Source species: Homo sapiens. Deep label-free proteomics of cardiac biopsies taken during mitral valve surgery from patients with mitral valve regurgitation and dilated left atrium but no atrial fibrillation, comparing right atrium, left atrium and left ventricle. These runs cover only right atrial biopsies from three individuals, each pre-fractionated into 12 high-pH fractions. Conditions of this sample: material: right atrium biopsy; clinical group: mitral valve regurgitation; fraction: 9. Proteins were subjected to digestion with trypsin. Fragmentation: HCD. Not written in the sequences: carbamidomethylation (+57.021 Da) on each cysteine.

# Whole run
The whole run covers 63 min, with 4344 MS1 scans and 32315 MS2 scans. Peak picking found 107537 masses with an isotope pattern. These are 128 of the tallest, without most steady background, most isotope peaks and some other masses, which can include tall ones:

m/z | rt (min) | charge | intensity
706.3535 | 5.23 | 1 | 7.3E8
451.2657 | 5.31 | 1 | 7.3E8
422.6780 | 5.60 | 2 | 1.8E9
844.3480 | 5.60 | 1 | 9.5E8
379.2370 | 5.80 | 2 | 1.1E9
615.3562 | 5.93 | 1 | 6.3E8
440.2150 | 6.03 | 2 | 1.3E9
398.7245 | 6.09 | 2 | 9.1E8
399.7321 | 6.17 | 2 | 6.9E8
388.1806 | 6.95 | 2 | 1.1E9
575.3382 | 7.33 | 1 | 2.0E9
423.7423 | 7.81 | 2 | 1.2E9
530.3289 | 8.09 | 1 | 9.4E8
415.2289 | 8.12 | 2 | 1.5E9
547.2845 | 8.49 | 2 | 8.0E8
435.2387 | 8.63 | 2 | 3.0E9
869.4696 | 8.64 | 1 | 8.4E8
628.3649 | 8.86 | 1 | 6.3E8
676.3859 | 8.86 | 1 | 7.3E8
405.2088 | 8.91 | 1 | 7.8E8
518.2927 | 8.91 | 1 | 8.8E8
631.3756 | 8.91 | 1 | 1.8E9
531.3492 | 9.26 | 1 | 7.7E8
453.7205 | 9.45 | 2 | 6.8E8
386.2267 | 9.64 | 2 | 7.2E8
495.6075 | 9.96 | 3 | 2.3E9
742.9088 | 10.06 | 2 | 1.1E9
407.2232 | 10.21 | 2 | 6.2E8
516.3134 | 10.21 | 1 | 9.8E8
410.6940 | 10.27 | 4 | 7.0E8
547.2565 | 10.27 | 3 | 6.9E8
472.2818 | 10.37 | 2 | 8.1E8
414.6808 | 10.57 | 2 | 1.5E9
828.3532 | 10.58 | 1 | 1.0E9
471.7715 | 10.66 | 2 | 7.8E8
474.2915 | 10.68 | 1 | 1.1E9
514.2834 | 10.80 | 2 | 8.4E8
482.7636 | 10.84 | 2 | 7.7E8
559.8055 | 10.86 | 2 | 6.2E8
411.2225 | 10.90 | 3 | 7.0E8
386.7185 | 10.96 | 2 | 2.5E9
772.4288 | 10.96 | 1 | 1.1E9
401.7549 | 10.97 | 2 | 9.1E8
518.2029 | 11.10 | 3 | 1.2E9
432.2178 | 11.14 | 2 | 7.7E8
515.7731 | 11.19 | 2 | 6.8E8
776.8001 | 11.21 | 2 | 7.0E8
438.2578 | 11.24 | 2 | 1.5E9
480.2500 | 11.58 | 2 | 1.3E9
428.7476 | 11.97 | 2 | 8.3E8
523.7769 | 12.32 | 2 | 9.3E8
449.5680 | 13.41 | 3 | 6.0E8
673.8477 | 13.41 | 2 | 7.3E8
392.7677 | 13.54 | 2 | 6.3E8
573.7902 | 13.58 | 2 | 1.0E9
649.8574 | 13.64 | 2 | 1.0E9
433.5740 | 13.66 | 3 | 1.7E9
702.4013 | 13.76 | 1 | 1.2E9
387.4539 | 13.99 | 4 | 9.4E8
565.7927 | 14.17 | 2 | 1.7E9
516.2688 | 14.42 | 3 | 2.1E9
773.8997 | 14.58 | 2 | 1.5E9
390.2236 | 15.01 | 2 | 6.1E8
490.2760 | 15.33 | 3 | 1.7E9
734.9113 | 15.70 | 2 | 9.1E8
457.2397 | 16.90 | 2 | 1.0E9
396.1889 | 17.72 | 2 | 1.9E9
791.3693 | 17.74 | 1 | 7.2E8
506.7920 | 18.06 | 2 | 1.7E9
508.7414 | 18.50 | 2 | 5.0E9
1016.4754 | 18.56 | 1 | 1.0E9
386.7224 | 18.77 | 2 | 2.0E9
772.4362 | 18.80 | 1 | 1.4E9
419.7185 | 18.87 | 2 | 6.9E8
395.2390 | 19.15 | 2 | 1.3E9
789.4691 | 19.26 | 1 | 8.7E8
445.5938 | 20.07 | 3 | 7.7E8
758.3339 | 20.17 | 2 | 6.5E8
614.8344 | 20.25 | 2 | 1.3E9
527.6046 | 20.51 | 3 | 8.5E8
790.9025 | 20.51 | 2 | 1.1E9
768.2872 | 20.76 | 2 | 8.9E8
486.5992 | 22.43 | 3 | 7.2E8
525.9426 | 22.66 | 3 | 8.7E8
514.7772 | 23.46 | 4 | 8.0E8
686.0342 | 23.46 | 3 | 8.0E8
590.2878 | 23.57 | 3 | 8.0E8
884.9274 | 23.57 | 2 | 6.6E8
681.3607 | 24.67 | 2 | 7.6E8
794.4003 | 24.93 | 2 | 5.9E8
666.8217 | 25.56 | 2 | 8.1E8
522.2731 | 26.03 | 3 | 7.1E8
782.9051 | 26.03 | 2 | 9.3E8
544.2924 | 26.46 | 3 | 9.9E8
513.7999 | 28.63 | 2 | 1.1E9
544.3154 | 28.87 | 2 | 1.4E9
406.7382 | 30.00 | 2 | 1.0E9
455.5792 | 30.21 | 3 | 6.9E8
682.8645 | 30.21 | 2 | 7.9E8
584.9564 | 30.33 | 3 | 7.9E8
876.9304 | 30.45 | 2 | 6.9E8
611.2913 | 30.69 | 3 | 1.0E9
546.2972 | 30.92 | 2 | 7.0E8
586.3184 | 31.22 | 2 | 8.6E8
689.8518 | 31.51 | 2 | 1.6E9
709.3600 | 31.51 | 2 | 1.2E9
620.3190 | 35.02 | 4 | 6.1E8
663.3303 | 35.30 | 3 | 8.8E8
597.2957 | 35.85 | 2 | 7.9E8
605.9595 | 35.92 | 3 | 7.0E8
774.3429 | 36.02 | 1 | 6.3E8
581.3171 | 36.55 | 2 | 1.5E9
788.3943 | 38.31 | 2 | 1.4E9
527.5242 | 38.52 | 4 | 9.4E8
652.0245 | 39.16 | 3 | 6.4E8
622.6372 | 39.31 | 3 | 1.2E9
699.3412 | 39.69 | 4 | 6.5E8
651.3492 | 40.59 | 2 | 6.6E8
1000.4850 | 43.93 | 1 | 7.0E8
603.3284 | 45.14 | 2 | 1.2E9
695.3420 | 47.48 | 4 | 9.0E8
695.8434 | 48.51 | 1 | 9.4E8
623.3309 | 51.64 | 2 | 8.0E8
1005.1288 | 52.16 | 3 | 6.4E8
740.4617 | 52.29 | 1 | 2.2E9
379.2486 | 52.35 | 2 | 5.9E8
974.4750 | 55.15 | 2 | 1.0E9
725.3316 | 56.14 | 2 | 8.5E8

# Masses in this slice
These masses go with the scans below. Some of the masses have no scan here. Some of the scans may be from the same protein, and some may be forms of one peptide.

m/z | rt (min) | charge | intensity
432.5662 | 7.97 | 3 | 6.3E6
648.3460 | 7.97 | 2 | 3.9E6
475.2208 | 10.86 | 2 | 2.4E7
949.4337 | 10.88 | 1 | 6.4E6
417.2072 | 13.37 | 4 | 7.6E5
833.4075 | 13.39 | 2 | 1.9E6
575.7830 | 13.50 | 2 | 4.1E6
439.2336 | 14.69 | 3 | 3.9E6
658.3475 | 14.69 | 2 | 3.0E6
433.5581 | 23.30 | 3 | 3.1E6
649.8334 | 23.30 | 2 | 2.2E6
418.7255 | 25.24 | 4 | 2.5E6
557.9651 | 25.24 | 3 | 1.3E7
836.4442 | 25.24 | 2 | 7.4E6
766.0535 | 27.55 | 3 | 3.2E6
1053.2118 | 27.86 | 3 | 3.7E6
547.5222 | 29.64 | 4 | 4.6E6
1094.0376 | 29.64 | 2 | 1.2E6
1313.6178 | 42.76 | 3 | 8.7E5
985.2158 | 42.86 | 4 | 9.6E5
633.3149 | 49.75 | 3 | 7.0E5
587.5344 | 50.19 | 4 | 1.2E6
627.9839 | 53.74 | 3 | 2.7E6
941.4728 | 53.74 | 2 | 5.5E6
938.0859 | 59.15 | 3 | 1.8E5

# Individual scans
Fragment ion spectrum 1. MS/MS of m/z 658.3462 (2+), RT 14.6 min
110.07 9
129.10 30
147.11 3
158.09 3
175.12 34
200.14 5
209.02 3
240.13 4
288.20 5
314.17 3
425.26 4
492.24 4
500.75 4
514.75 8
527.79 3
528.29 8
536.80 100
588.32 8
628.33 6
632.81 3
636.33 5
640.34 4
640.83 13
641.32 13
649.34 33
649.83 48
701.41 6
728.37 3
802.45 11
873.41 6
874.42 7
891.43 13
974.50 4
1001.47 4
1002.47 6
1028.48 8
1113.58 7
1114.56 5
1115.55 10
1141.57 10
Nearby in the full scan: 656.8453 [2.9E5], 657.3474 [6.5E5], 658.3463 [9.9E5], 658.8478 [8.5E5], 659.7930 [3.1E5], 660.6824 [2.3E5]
Peptide: QDNRTLYHLR
Estimated confidence: almost certain
From: NADH dehydrogenase [ubiquinone] 1 alpha subcomplex subunit 10, mitochondrial (NDUFA10, O95299)
Fragment matches: imm H at 110.07 | y1-17 at 158.09 | y1 at 175.12 | y2 at 288.20 | y3 at 425.26 | b8^2+ at 514.75 | y8-18^2+ at 527.79 | y8-17^2+ at 528.29 | y8^2+ at 536.80 | y4 at 588.32 | precursor-18^2+ at 649.34 | precursor-17^2+ at 649.83 | y5 at 701.41 | b6 at 728.37 | y6 at 802.45 | b7-18 at 873.41 | b7-18 M+1 at 874.42 | b7 at 891.43 | b8 at 1028.48 | a9 at 1113.58 | b9 at 1141.57

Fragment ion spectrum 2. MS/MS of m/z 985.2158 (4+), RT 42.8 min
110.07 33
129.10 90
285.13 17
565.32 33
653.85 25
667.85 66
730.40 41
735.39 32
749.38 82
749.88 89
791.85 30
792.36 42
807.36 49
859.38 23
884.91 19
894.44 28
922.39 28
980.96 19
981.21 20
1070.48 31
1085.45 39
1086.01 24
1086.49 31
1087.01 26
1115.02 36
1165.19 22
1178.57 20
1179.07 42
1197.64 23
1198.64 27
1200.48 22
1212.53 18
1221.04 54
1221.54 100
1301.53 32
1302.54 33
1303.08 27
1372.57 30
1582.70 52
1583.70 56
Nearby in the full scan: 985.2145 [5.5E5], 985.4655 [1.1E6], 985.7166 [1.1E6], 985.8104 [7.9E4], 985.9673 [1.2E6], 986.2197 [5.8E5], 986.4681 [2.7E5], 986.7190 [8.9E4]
Peptide: LGFKHFPEAGIHYPDSTTGDGKPLATDYN(+0.98)GNCSLEK
Estimated confidence: highly likely
From: NADH dehydrogenase [ubiquinone] 1 alpha subcomplex subunit 10, mitochondrial (NDUFA10, O95299)
Fragment matches: imm H at 110.07 | y1-18 at 129.10 | int. HF at 285.13 | b5-18 at 565.32 | b12^2+ at 667.85 | b6 at 730.40 | b13^2+ at 749.38 | b13^2+ M+1 at 749.88 | y14^2+ at 791.85 | y14^2+ M+1 at 792.36 | y7 at 807.36 | y8 at 922.39 | precursor-17^4+ at 980.96 | precursor-17^4+ M+1 at 981.21 | y9 at 1085.45 | b20^2+ at 1086.01 | b22^2+ at 1178.57 | b22^2+ M+1 at 1179.07 | b11 at 1197.64 | b11 M+1 at 1198.64 | y10 at 1200.48 | y23-17^2+ at 1212.53 | y23^2+ at 1221.04 | y23^2+ M+1 at 1221.54 | y11 at 1301.53 | y11 M+1 at 1302.54 | y12 at 1372.57 | y14 at 1582.70 | y14 M+1 at 1583.70

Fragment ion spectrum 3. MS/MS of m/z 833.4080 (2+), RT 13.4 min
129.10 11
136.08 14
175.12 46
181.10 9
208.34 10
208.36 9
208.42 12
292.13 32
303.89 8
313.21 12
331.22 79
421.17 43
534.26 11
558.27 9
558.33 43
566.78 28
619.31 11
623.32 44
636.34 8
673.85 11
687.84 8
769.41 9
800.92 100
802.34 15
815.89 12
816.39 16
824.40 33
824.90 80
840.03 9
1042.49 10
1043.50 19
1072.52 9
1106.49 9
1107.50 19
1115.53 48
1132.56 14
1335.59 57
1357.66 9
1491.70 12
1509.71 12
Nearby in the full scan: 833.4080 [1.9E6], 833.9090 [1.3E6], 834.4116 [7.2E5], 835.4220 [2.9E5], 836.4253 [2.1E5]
Peptide: YQELPNSGPPHDRR
Estimated confidence: highly likely
From: Interferon-induced, double-stranded RNA-activated protein kinase (EIF2AK2, P19525)
Fragment matches: imm Y at 136.08 | y1 at 175.12 | b2 at 292.13 | y2-18 at 313.21 | y2 at 331.22 | b3 at 421.17 | b4 at 534.26 | y10-17^2+ at 558.27 | y10^2+ at 566.78 | y11^2+ at 623.32 | y12^2+ at 687.84 | precursor-18^2+ at 824.40 | precursor-17^2+ at 824.90 | y10-17 at 1115.53 | y10 at 1132.56 | b12 at 1335.59 | y12-17 at 1357.66 | b13 at 1491.70

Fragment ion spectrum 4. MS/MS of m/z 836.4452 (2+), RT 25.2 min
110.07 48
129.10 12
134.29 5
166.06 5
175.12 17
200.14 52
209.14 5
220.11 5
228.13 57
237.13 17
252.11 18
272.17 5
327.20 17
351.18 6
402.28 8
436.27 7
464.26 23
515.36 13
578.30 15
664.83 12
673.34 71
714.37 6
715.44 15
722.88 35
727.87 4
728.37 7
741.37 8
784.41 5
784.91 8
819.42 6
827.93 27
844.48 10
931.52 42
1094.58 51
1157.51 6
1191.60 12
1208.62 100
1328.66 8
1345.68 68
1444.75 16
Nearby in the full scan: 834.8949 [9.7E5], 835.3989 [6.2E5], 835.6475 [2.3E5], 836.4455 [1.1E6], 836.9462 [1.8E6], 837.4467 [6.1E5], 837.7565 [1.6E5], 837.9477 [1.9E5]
Peptide: NIVHNYSEAEIKVR
Estimated confidence: almost certain
From: Epsin-1 (EPN1, Q9Y6I3) (or a close relative)
Fragment matches: imm H at 110.07 | y1 at 175.12 | a2 at 200.14 | int. VH-28 at 209.14 | b2 at 228.13 | int. VH at 237.13 | int. HN at 252.11 | b3 at 327.20 | int. VHN at 351.18 | y3 at 402.28 | a4 at 436.27 | b4 at 464.26 | y4 at 515.36 | b5 at 578.30 | y11-17^2+ at 664.83 | y11^2+ at 673.34 | y12-17^2+ at 714.37 | y6 at 715.44 | y12^2+ at 722.88 | b6 at 741.37 | precursor-17^2+ at 827.93 | y7 at 844.48 | y8 at 931.52 | y9 at 1094.58 | b10 at 1157.51 | y10-17 at 1191.60 | y10 at 1208.62 | y11-17 at 1328.66 | y11 at 1345.68 | y12 at 1444.75

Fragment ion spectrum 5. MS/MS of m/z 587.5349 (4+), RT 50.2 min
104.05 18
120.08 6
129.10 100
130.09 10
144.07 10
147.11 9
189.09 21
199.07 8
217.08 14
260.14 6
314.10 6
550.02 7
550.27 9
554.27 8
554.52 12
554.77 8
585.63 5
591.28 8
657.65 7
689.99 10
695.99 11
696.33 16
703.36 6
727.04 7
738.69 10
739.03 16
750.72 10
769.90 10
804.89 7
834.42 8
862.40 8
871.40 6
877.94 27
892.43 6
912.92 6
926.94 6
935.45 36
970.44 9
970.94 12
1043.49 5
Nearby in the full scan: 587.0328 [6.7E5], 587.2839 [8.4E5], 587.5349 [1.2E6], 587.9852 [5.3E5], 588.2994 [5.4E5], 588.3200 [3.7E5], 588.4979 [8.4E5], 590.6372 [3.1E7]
Peptide: not identified

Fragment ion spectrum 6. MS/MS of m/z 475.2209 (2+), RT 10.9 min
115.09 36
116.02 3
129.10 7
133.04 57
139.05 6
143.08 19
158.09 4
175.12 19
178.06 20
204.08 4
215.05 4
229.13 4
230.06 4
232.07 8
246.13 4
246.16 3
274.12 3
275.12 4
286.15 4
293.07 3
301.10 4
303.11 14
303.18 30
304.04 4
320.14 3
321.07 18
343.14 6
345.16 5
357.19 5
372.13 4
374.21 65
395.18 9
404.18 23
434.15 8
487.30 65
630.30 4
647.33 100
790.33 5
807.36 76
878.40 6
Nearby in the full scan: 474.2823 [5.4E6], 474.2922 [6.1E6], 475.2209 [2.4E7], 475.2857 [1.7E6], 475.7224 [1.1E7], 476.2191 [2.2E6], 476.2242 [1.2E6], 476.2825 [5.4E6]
Peptide: AACCLAGAR
Estimated confidence: almost certain
From: 6-phosphogluconolactonase (PGLS, O95336)
Fragment matches: a2 at 115.09 | imm C(cam) at 133.04 | b2 at 143.08 | y1-17 at 158.09 | y1 at 175.12 | int. AC-28 at 204.08 | y2-17 at 229.13 | int. AC at 232.07 | int. CL-28 at 246.13 | y2 at 246.16 | int. CL at 274.12 | a3 at 275.12 | y3-17 at 286.15 | int. CC-28 at 293.07 | b3 at 303.11 | y3 at 303.18 | int. CC at 321.07 | int. CLA at 345.16 | y4-17 at 357.19 | y4 at 374.21 | y7^2+ at 404.18 | int. CCL at 434.15 | y5 at 487.30 | y6-17 at 630.30 | y6 at 647.33 | y7-17 at 790.33 | y7 at 807.36 | y8 at 878.40

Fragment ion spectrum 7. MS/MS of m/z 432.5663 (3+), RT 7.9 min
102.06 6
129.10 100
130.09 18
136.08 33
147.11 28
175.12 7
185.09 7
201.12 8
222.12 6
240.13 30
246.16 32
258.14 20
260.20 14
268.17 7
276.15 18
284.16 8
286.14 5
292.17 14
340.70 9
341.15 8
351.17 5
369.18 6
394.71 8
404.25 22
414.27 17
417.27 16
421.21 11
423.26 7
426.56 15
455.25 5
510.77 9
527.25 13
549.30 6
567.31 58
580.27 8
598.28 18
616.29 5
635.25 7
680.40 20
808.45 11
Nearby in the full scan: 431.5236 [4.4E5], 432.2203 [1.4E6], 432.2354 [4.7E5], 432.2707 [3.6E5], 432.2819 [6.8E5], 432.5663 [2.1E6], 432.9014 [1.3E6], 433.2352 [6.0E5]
Peptide: EKETGALYKEK
Estimated confidence: almost certain
From: UDP-glucose:glycoprotein glucosyltransferase 1 (UGGT1, Q9NYU2)
Fragment matches: a1 at 102.06 | y1-18 at 129.10 | y1-17 at 130.09 | imm Y at 136.08 | y1 at 147.11 | b3-18^2+ at 185.09 | b2-18 at 240.13 | b2 at 258.14 | y2 at 276.15 | y4^2+ at 284.16 | int. YK at 292.17 | y5^2+ at 340.70 | b3-18 at 369.18 | y3 at 404.25 | int. YKE at 421.21 | precursor-18^3+ at 426.56 | y8^2+ at 455.25 | b9^2+ at 510.77 | b5-18 at 527.25 | y4-18 at 549.30 | y4 at 567.31 | b6-18 at 598.28 | b6 at 616.29 | y5 at 680.40 | y7 at 808.45

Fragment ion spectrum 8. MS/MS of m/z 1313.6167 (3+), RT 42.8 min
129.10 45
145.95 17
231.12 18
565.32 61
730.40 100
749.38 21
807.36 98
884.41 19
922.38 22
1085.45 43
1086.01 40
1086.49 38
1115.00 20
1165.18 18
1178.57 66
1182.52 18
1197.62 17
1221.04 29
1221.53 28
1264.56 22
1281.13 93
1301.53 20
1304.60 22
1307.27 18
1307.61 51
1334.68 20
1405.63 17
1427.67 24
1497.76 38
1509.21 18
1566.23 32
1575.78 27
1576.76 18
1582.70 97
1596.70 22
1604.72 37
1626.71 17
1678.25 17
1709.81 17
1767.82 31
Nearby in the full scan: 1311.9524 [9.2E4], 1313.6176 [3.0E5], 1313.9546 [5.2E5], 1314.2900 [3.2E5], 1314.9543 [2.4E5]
Peptide: LGFKHFPEAGIHYPDSTTGDGKPLATDYN(+0.98)GNCSLEK with an M+1 precursor
Estimated confidence: highly likely
From: NADH dehydrogenase [ubiquinone] 1 alpha subcomplex subunit 10, mitochondrial (NDUFA10, O95299)
Fragment matches: y1-18 at 129.10 | b5-18 at 565.32 | b6 at 730.40 | b13^2+ at 749.38 | y7 at 807.36 | y16^2+ at 884.41 | y8 at 922.38 | y9 at 1085.45 | b20^2+ at 1086.01 | y21^2+ at 1115.00 | b22^2+ at 1178.57 | b11 at 1197.62 | y23^2+ at 1221.04 | y11 at 1301.53 | precursor-18^3+ at 1307.27 | precursor-17^3+ at 1307.61 | b12 at 1334.68 | b13 at 1497.76 | b29^2+ at 1566.23 | y14 at 1582.70 | y30^2+ at 1604.72 | y31^2+ at 1678.25 | b15 at 1709.81 | y16 at 1767.82

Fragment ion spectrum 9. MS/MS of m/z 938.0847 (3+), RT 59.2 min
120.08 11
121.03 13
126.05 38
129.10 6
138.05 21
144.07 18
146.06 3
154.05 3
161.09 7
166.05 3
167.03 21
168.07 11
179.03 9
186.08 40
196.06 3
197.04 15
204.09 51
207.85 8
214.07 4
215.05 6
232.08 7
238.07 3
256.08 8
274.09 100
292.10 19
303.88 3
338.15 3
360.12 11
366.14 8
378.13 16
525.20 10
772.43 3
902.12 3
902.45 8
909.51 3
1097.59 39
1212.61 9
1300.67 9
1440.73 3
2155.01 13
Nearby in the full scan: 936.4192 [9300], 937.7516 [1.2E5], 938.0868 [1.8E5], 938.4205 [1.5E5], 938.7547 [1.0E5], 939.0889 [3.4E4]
Peptide: unassigned

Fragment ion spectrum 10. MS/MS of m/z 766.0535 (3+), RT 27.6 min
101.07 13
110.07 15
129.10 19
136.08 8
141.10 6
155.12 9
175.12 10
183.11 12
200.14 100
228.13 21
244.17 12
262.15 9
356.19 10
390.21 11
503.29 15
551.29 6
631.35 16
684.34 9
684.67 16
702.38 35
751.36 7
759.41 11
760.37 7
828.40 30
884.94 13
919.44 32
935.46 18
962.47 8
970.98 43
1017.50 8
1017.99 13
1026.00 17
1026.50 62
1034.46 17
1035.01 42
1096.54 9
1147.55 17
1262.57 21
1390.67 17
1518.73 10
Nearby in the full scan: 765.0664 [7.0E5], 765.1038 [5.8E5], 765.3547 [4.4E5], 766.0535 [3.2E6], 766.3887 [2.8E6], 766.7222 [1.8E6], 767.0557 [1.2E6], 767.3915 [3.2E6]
Peptide: NIQATLHQKDLDCQQLQSR
Estimated confidence: almost certain
From: Early endosome antigen 1 (EEA1, Q15075)
Fragment matches: imm Q at 101.07 | imm H at 110.07 | y1 at 175.12 | a2 at 200.14 | b2 at 228.13 | y2 at 262.15 | b3 at 356.19 | y3 at 390.21 | y4 at 503.29 | y5 at 631.35 | y12-17^2+ at 751.36 | y6 at 759.41 | y13^2+ at 828.40 | y14^2+ at 884.94 | y7 at 919.44 | y15^2+ at 935.46 | y16-17^2+ at 962.47 | y16^2+ at 970.98 | y17-18^2+ at 1026.00 | y17-17^2+ at 1026.50 | y8 at 1034.46 | y17^2+ at 1035.01 | y9 at 1147.55 | y10 at 1262.57 | y11 at 1390.67 | y12 at 1518.73

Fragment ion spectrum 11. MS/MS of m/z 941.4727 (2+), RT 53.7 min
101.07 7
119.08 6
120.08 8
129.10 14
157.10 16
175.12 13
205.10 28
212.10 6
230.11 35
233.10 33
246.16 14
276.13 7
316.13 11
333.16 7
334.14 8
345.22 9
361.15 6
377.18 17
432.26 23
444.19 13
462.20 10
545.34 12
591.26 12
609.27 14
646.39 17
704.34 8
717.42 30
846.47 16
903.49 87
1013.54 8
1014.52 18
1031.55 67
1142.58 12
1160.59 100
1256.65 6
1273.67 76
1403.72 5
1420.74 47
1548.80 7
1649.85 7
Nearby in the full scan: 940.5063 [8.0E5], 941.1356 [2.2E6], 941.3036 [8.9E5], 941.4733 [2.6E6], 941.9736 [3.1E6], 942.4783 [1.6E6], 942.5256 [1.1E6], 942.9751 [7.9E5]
Peptide: TMTQFLEQGEATLSVAR
Estimated confidence: almost certain
From: Oxaloacetate tautomerase FAHD2A, mitochondrial (FAHD2A, Q96GK7) (or a close relative)
Fragment matches: imm Q at 101.07 | imm F at 120.08 | y1 at 175.12 | a2 at 205.10 | int. TQ-18 at 212.10 | int. TQ at 230.11 | b2 at 233.10 | y2 at 246.16 | int. QF at 276.13 | b3-18 at 316.13 | b3 at 334.14 | y3 at 345.22 | int. MTQ at 361.15 | int. TQF at 377.18 | y4 at 432.26 | b4-18 at 444.19 | b4 at 462.20 | y5 at 545.34 | b5-18 at 591.26 | b5 at 609.27 | y6 at 646.39 | b6-18 at 704.34 | y7 at 717.42 | y8 at 846.47 | y9 at 903.49 | y10-18 at 1013.54 | y10-17 at 1014.52 | y10 at 1031.55 | y11-18 at 1142.58 | y11 at 1160.59 | y12-17 at 1256.65 | y12 at 1273.67 | y13-17 at 1403.72 | y13 at 1420.74 | y14 at 1548.80 | y15 at 1649.85

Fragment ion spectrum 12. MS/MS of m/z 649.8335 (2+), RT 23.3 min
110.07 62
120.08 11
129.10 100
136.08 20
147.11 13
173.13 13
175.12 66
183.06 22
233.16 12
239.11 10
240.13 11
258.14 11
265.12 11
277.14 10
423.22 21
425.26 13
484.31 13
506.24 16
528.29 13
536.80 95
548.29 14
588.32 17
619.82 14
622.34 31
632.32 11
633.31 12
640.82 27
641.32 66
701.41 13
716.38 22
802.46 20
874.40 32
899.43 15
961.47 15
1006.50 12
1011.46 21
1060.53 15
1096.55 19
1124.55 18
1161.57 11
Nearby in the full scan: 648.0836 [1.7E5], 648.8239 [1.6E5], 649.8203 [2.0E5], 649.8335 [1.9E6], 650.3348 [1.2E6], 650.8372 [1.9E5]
Compared with scan 1, this peptide measures about 17.03 Da lighter. The peaks in common include that scan's y1, y3, y4, y5, y6 and y8^2+. Moved by the same mass, divided by the ion's charge: scan 1's b7 to 874.40, b8 to 1011.46, b8^2+ to 506.24, b9 to 1124.55.
Peptide: (-17.03)-QDNRTLYHLR
Estimated confidence: almost certain
From: NADH dehydrogenase [ubiquinone] 1 alpha subcomplex subunit 10, mitochondrial (NDUFA10, O95299)
Fragment matches: imm H at 110.07 | imm Y at 136.08 | y1 at 175.12 | y3 at 425.26 | b8^2+ at 506.24 | y8-17^2+ at 528.29 | y8^2+ at 536.80 | y4 at 588.32 | precursor-18^2+ at 640.82 | precursor-17^2+ at 641.32 | y5 at 701.41 | y6 at 802.46 | b7 at 874.40 | b8 at 1011.46 | a9 at 1096.55 | b9 at 1124.55

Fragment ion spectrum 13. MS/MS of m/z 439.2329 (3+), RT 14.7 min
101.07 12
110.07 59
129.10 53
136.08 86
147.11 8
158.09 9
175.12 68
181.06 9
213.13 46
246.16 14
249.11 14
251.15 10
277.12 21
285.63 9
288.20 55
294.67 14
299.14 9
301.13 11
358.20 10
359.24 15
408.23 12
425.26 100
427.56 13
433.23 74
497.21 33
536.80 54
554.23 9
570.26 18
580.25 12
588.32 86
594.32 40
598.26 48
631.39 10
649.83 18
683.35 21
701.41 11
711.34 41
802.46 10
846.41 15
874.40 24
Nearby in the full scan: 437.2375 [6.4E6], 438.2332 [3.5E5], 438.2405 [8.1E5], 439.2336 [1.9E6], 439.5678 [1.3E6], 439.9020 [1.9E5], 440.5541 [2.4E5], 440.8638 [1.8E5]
Same neutral mass as scan 1, at another charge and at about the same time. Shared peaks include that scan's y1, y2, y3, y4, y5, y6 and y8^2+.
Peptide: QDNRTLYHLR
Estimated confidence: almost certain
From: NADH dehydrogenase [ubiquinone] 1 alpha subcomplex subunit 10, mitochondrial (NDUFA10, O95299)
Fragment matches: a1 at 101.07 | imm H at 110.07 | imm Y at 136.08 | y1-17 at 158.09 | y1 at 175.12 | y3^2+ at 213.13 | b4-17^2+ at 249.11 | int. HL at 251.15 | y2 at 288.20 | y4^2+ at 294.67 | b5-18^2+ at 299.14 | int. YH at 301.13 | y8^3+ at 358.20 | y3-17 at 408.23 | y3 at 425.26 | precursor-18^3+ at 433.23 | b4-17 at 497.21 | y8^2+ at 536.80 | y4 at 588.32 | y9^2+ at 594.32 | b5-17 at 598.26 | y5 at 701.41 | b6-17 at 711.34 | y6 at 802.46 | b7-17 at 874.40

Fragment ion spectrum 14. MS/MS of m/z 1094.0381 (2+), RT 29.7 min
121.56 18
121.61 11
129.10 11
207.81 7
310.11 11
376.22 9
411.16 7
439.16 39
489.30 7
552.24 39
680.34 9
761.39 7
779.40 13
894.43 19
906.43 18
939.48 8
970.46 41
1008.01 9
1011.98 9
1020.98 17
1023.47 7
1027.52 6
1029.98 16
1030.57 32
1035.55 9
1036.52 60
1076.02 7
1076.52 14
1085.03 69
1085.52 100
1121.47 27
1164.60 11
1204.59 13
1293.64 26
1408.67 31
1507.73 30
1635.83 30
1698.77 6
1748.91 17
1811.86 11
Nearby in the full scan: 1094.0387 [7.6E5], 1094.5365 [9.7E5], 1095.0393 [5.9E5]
Peptide: N(+0.98)GHEIKVDEERENFLQTK
Estimated confidence: almost certain
From: Large ribosomal subunit protein uL1m (MRPL1, Q9BYD6)
Fragment matches: y1-18 at 129.10 | b3 at 310.11 | y3 at 376.22 | a4 at 411.16 | b4 at 439.16 | y4 at 489.30 | b5 at 552.24 | b6 at 680.34 | b7-18 at 761.39 | b7 at 779.40 | b8 at 894.43 | b15^2+ at 906.43 | y15^2+ at 939.48 | b16^2+ at 970.46 | y16^2+ at 1008.01 | b17-18^2+ at 1011.98 | b17^2+ at 1020.98 | b9 at 1023.47 | y17-18^2+ at 1027.52 | y8 at 1035.55 | y17^2+ at 1036.52 | precursor-18^2+ at 1085.03 | precursor-17^2+ at 1085.52 | y9 at 1164.60 | y10 at 1293.64 | y11 at 1408.67 | y12 at 1507.73 | y13 at 1635.83 | b14 at 1698.77 | y14 at 1748.91 | b15 at 1811.86

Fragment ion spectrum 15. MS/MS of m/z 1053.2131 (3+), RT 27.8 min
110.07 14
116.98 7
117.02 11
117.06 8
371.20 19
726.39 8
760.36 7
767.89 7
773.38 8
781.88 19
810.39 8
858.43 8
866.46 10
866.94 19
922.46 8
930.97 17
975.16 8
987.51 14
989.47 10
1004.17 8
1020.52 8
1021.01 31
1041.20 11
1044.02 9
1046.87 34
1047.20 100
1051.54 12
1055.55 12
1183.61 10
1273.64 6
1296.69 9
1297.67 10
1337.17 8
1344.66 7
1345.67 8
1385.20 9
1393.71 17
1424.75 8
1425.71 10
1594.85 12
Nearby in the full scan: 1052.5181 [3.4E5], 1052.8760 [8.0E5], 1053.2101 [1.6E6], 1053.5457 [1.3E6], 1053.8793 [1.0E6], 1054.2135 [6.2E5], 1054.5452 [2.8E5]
Peptide: QLQQQREEKEQHGLQLQSEINQLHSK with an M+1 precursor
Estimated confidence: highly likely
From: Early endosome antigen 1 (EEA1, Q15075)
Fragment matches: imm H at 110.07 | y3 at 371.20 | y6 at 726.39 | b12-17^2+ at 773.38 | b12^2+ at 781.88 | b13^2+ at 810.39 | b14-17^2+ at 858.43 | y15^2+ at 866.46 | b14^2+ at 866.94 | b15-17^2+ at 922.46 | b15^2+ at 930.97 | b16^2+ at 987.51 | precursor-18^3+ at 1046.87 | precursor-17^3+ at 1047.20 | b17^2+ at 1051.54 | y9 at 1055.55 | y10 at 1183.61 | y11 at 1296.69 | b22^2+ at 1337.17 | b23-17^2+ at 1385.20 | b23^2+ at 1393.71 | y12 at 1424.75 | b11 at 1425.71 | y14 at 1594.85

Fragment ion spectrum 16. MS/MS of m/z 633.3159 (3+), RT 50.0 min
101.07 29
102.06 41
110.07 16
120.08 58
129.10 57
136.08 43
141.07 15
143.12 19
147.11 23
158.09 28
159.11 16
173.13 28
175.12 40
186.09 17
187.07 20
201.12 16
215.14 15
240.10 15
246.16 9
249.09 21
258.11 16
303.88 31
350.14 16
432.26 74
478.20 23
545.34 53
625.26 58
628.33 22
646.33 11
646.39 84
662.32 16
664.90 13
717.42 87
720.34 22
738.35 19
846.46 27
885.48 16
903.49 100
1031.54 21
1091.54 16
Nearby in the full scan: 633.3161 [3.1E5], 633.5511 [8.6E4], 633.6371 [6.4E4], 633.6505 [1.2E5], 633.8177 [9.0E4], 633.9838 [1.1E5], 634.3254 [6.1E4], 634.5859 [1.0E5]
Relative to scan 11, this peptide measures about 16.00 Da heavier. Shared peaks include scan 11's y2, y4, y5, y6, y7, y8, y9 and y10. Moved by the same mass: scan 11's b2 to 249.09, b3 to 350.14, b4 to 478.20, b5 to 625.26.
Peptide: TM(+15.99)TQFLEQGEATLSVAR
Estimated confidence: almost certain
From: Oxaloacetate tautomerase FAHD2A, mitochondrial (FAHD2A, Q96GK7) (or a close relative)
Fragment matches: imm Q at 101.07 | imm E at 102.06 | imm F at 120.08 | y1-17 at 158.09 | int. LS-28 at 173.13 | y1 at 175.12 | int. QG at 186.09 | int. GE at 187.07 | int. LS at 201.12 | int. TL at 215.14 | int. EQ-18 at 240.10 | y2 at 246.16 | b2 at 249.09 | int. EQ at 258.11 | b3 at 350.14 | y4 at 432.26 | b4 at 478.20 | y5 at 545.34 | b5 at 625.26 | y12-18^2+ at 628.33 | y6 at 646.39 | y7 at 717.42 | b6-18 at 720.34 | b6 at 738.35 | y8 at 846.46 | y9-18 at 885.48 | y9 at 903.49 | y10 at 1031.54

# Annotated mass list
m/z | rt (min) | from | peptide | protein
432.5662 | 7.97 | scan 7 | EKETGALYKEK | UGGT1
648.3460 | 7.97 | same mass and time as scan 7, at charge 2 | EKETGALYKEK | UGGT1
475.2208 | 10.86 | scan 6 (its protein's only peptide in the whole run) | AACCLAGAR | PGLS (rests on one peptide)
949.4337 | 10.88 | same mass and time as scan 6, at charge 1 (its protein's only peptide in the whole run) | AACCLAGAR | PGLS (rests on one peptide)
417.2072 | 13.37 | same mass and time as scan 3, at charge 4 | YQELPNSGPPHDRR | EIF2AK2
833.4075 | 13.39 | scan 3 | YQELPNSGPPHDRR | EIF2AK2
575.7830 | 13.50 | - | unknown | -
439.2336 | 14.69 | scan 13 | QDNRTLYHLR | NDUFA10
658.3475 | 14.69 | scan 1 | QDNRTLYHLR | NDUFA10
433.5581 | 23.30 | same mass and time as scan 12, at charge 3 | (-17.03)-QDNRTLYHLR | NDUFA10
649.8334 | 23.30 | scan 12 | (-17.03)-QDNRTLYHLR | NDUFA10
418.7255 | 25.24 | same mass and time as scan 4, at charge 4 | NIVHNYSEAEIKVR | EPN1 (or a close relative)
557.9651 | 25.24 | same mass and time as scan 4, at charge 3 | NIVHNYSEAEIKVR | EPN1 (or a close relative)
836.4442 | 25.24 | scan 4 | NIVHNYSEAEIKVR | EPN1 (or a close relative)
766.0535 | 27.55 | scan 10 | NIQATLHQKDLDCQQLQSR | EEA1
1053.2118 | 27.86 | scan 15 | QLQQQREEKEQHGLQLQSEINQLHSK with an M+1 precursor | EEA1
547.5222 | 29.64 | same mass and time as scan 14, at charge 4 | N(+0.98)GHEIKVDEERENFLQTK | MRPL1
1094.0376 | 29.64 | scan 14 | N(+0.98)GHEIKVDEERENFLQTK | MRPL1
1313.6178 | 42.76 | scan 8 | LGFKHFPEAGIHYPDSTTGDGKPLATDYN(+0.98)GNCSLEK with an M+1 precursor | NDUFA10
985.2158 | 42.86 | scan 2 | LGFKHFPEAGIHYPDSTTGDGKPLATDYN(+0.98)GNCSLEK | NDUFA10
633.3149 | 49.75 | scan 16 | TM(+15.99)TQFLEQGEATLSVAR | FAHD2A (or a close relative)
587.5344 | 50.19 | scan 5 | unknown | -
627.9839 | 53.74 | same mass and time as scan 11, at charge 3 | TMTQFLEQGEATLSVAR | FAHD2A (or a close relative)
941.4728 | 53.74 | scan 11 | TMTQFLEQGEATLSVAR | FAHD2A (or a close relative)
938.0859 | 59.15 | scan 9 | unknown | -

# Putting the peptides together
- Scans 1, 2, 8, 12 and 13: 2 peptides of NADH dehydrogenase [ubiquinone] 1 alpha subcomplex subunit 10, mitochondrial (NDUFA10, O95299). These scans cover residues 81-116 and 286-295 of its 355 residues.
- Scans 10 and 15: 2 peptides of Early endosome antigen 1 (EEA1, Q15075). These scans cover residues 334-352 and 397-422 of its 1411 residues.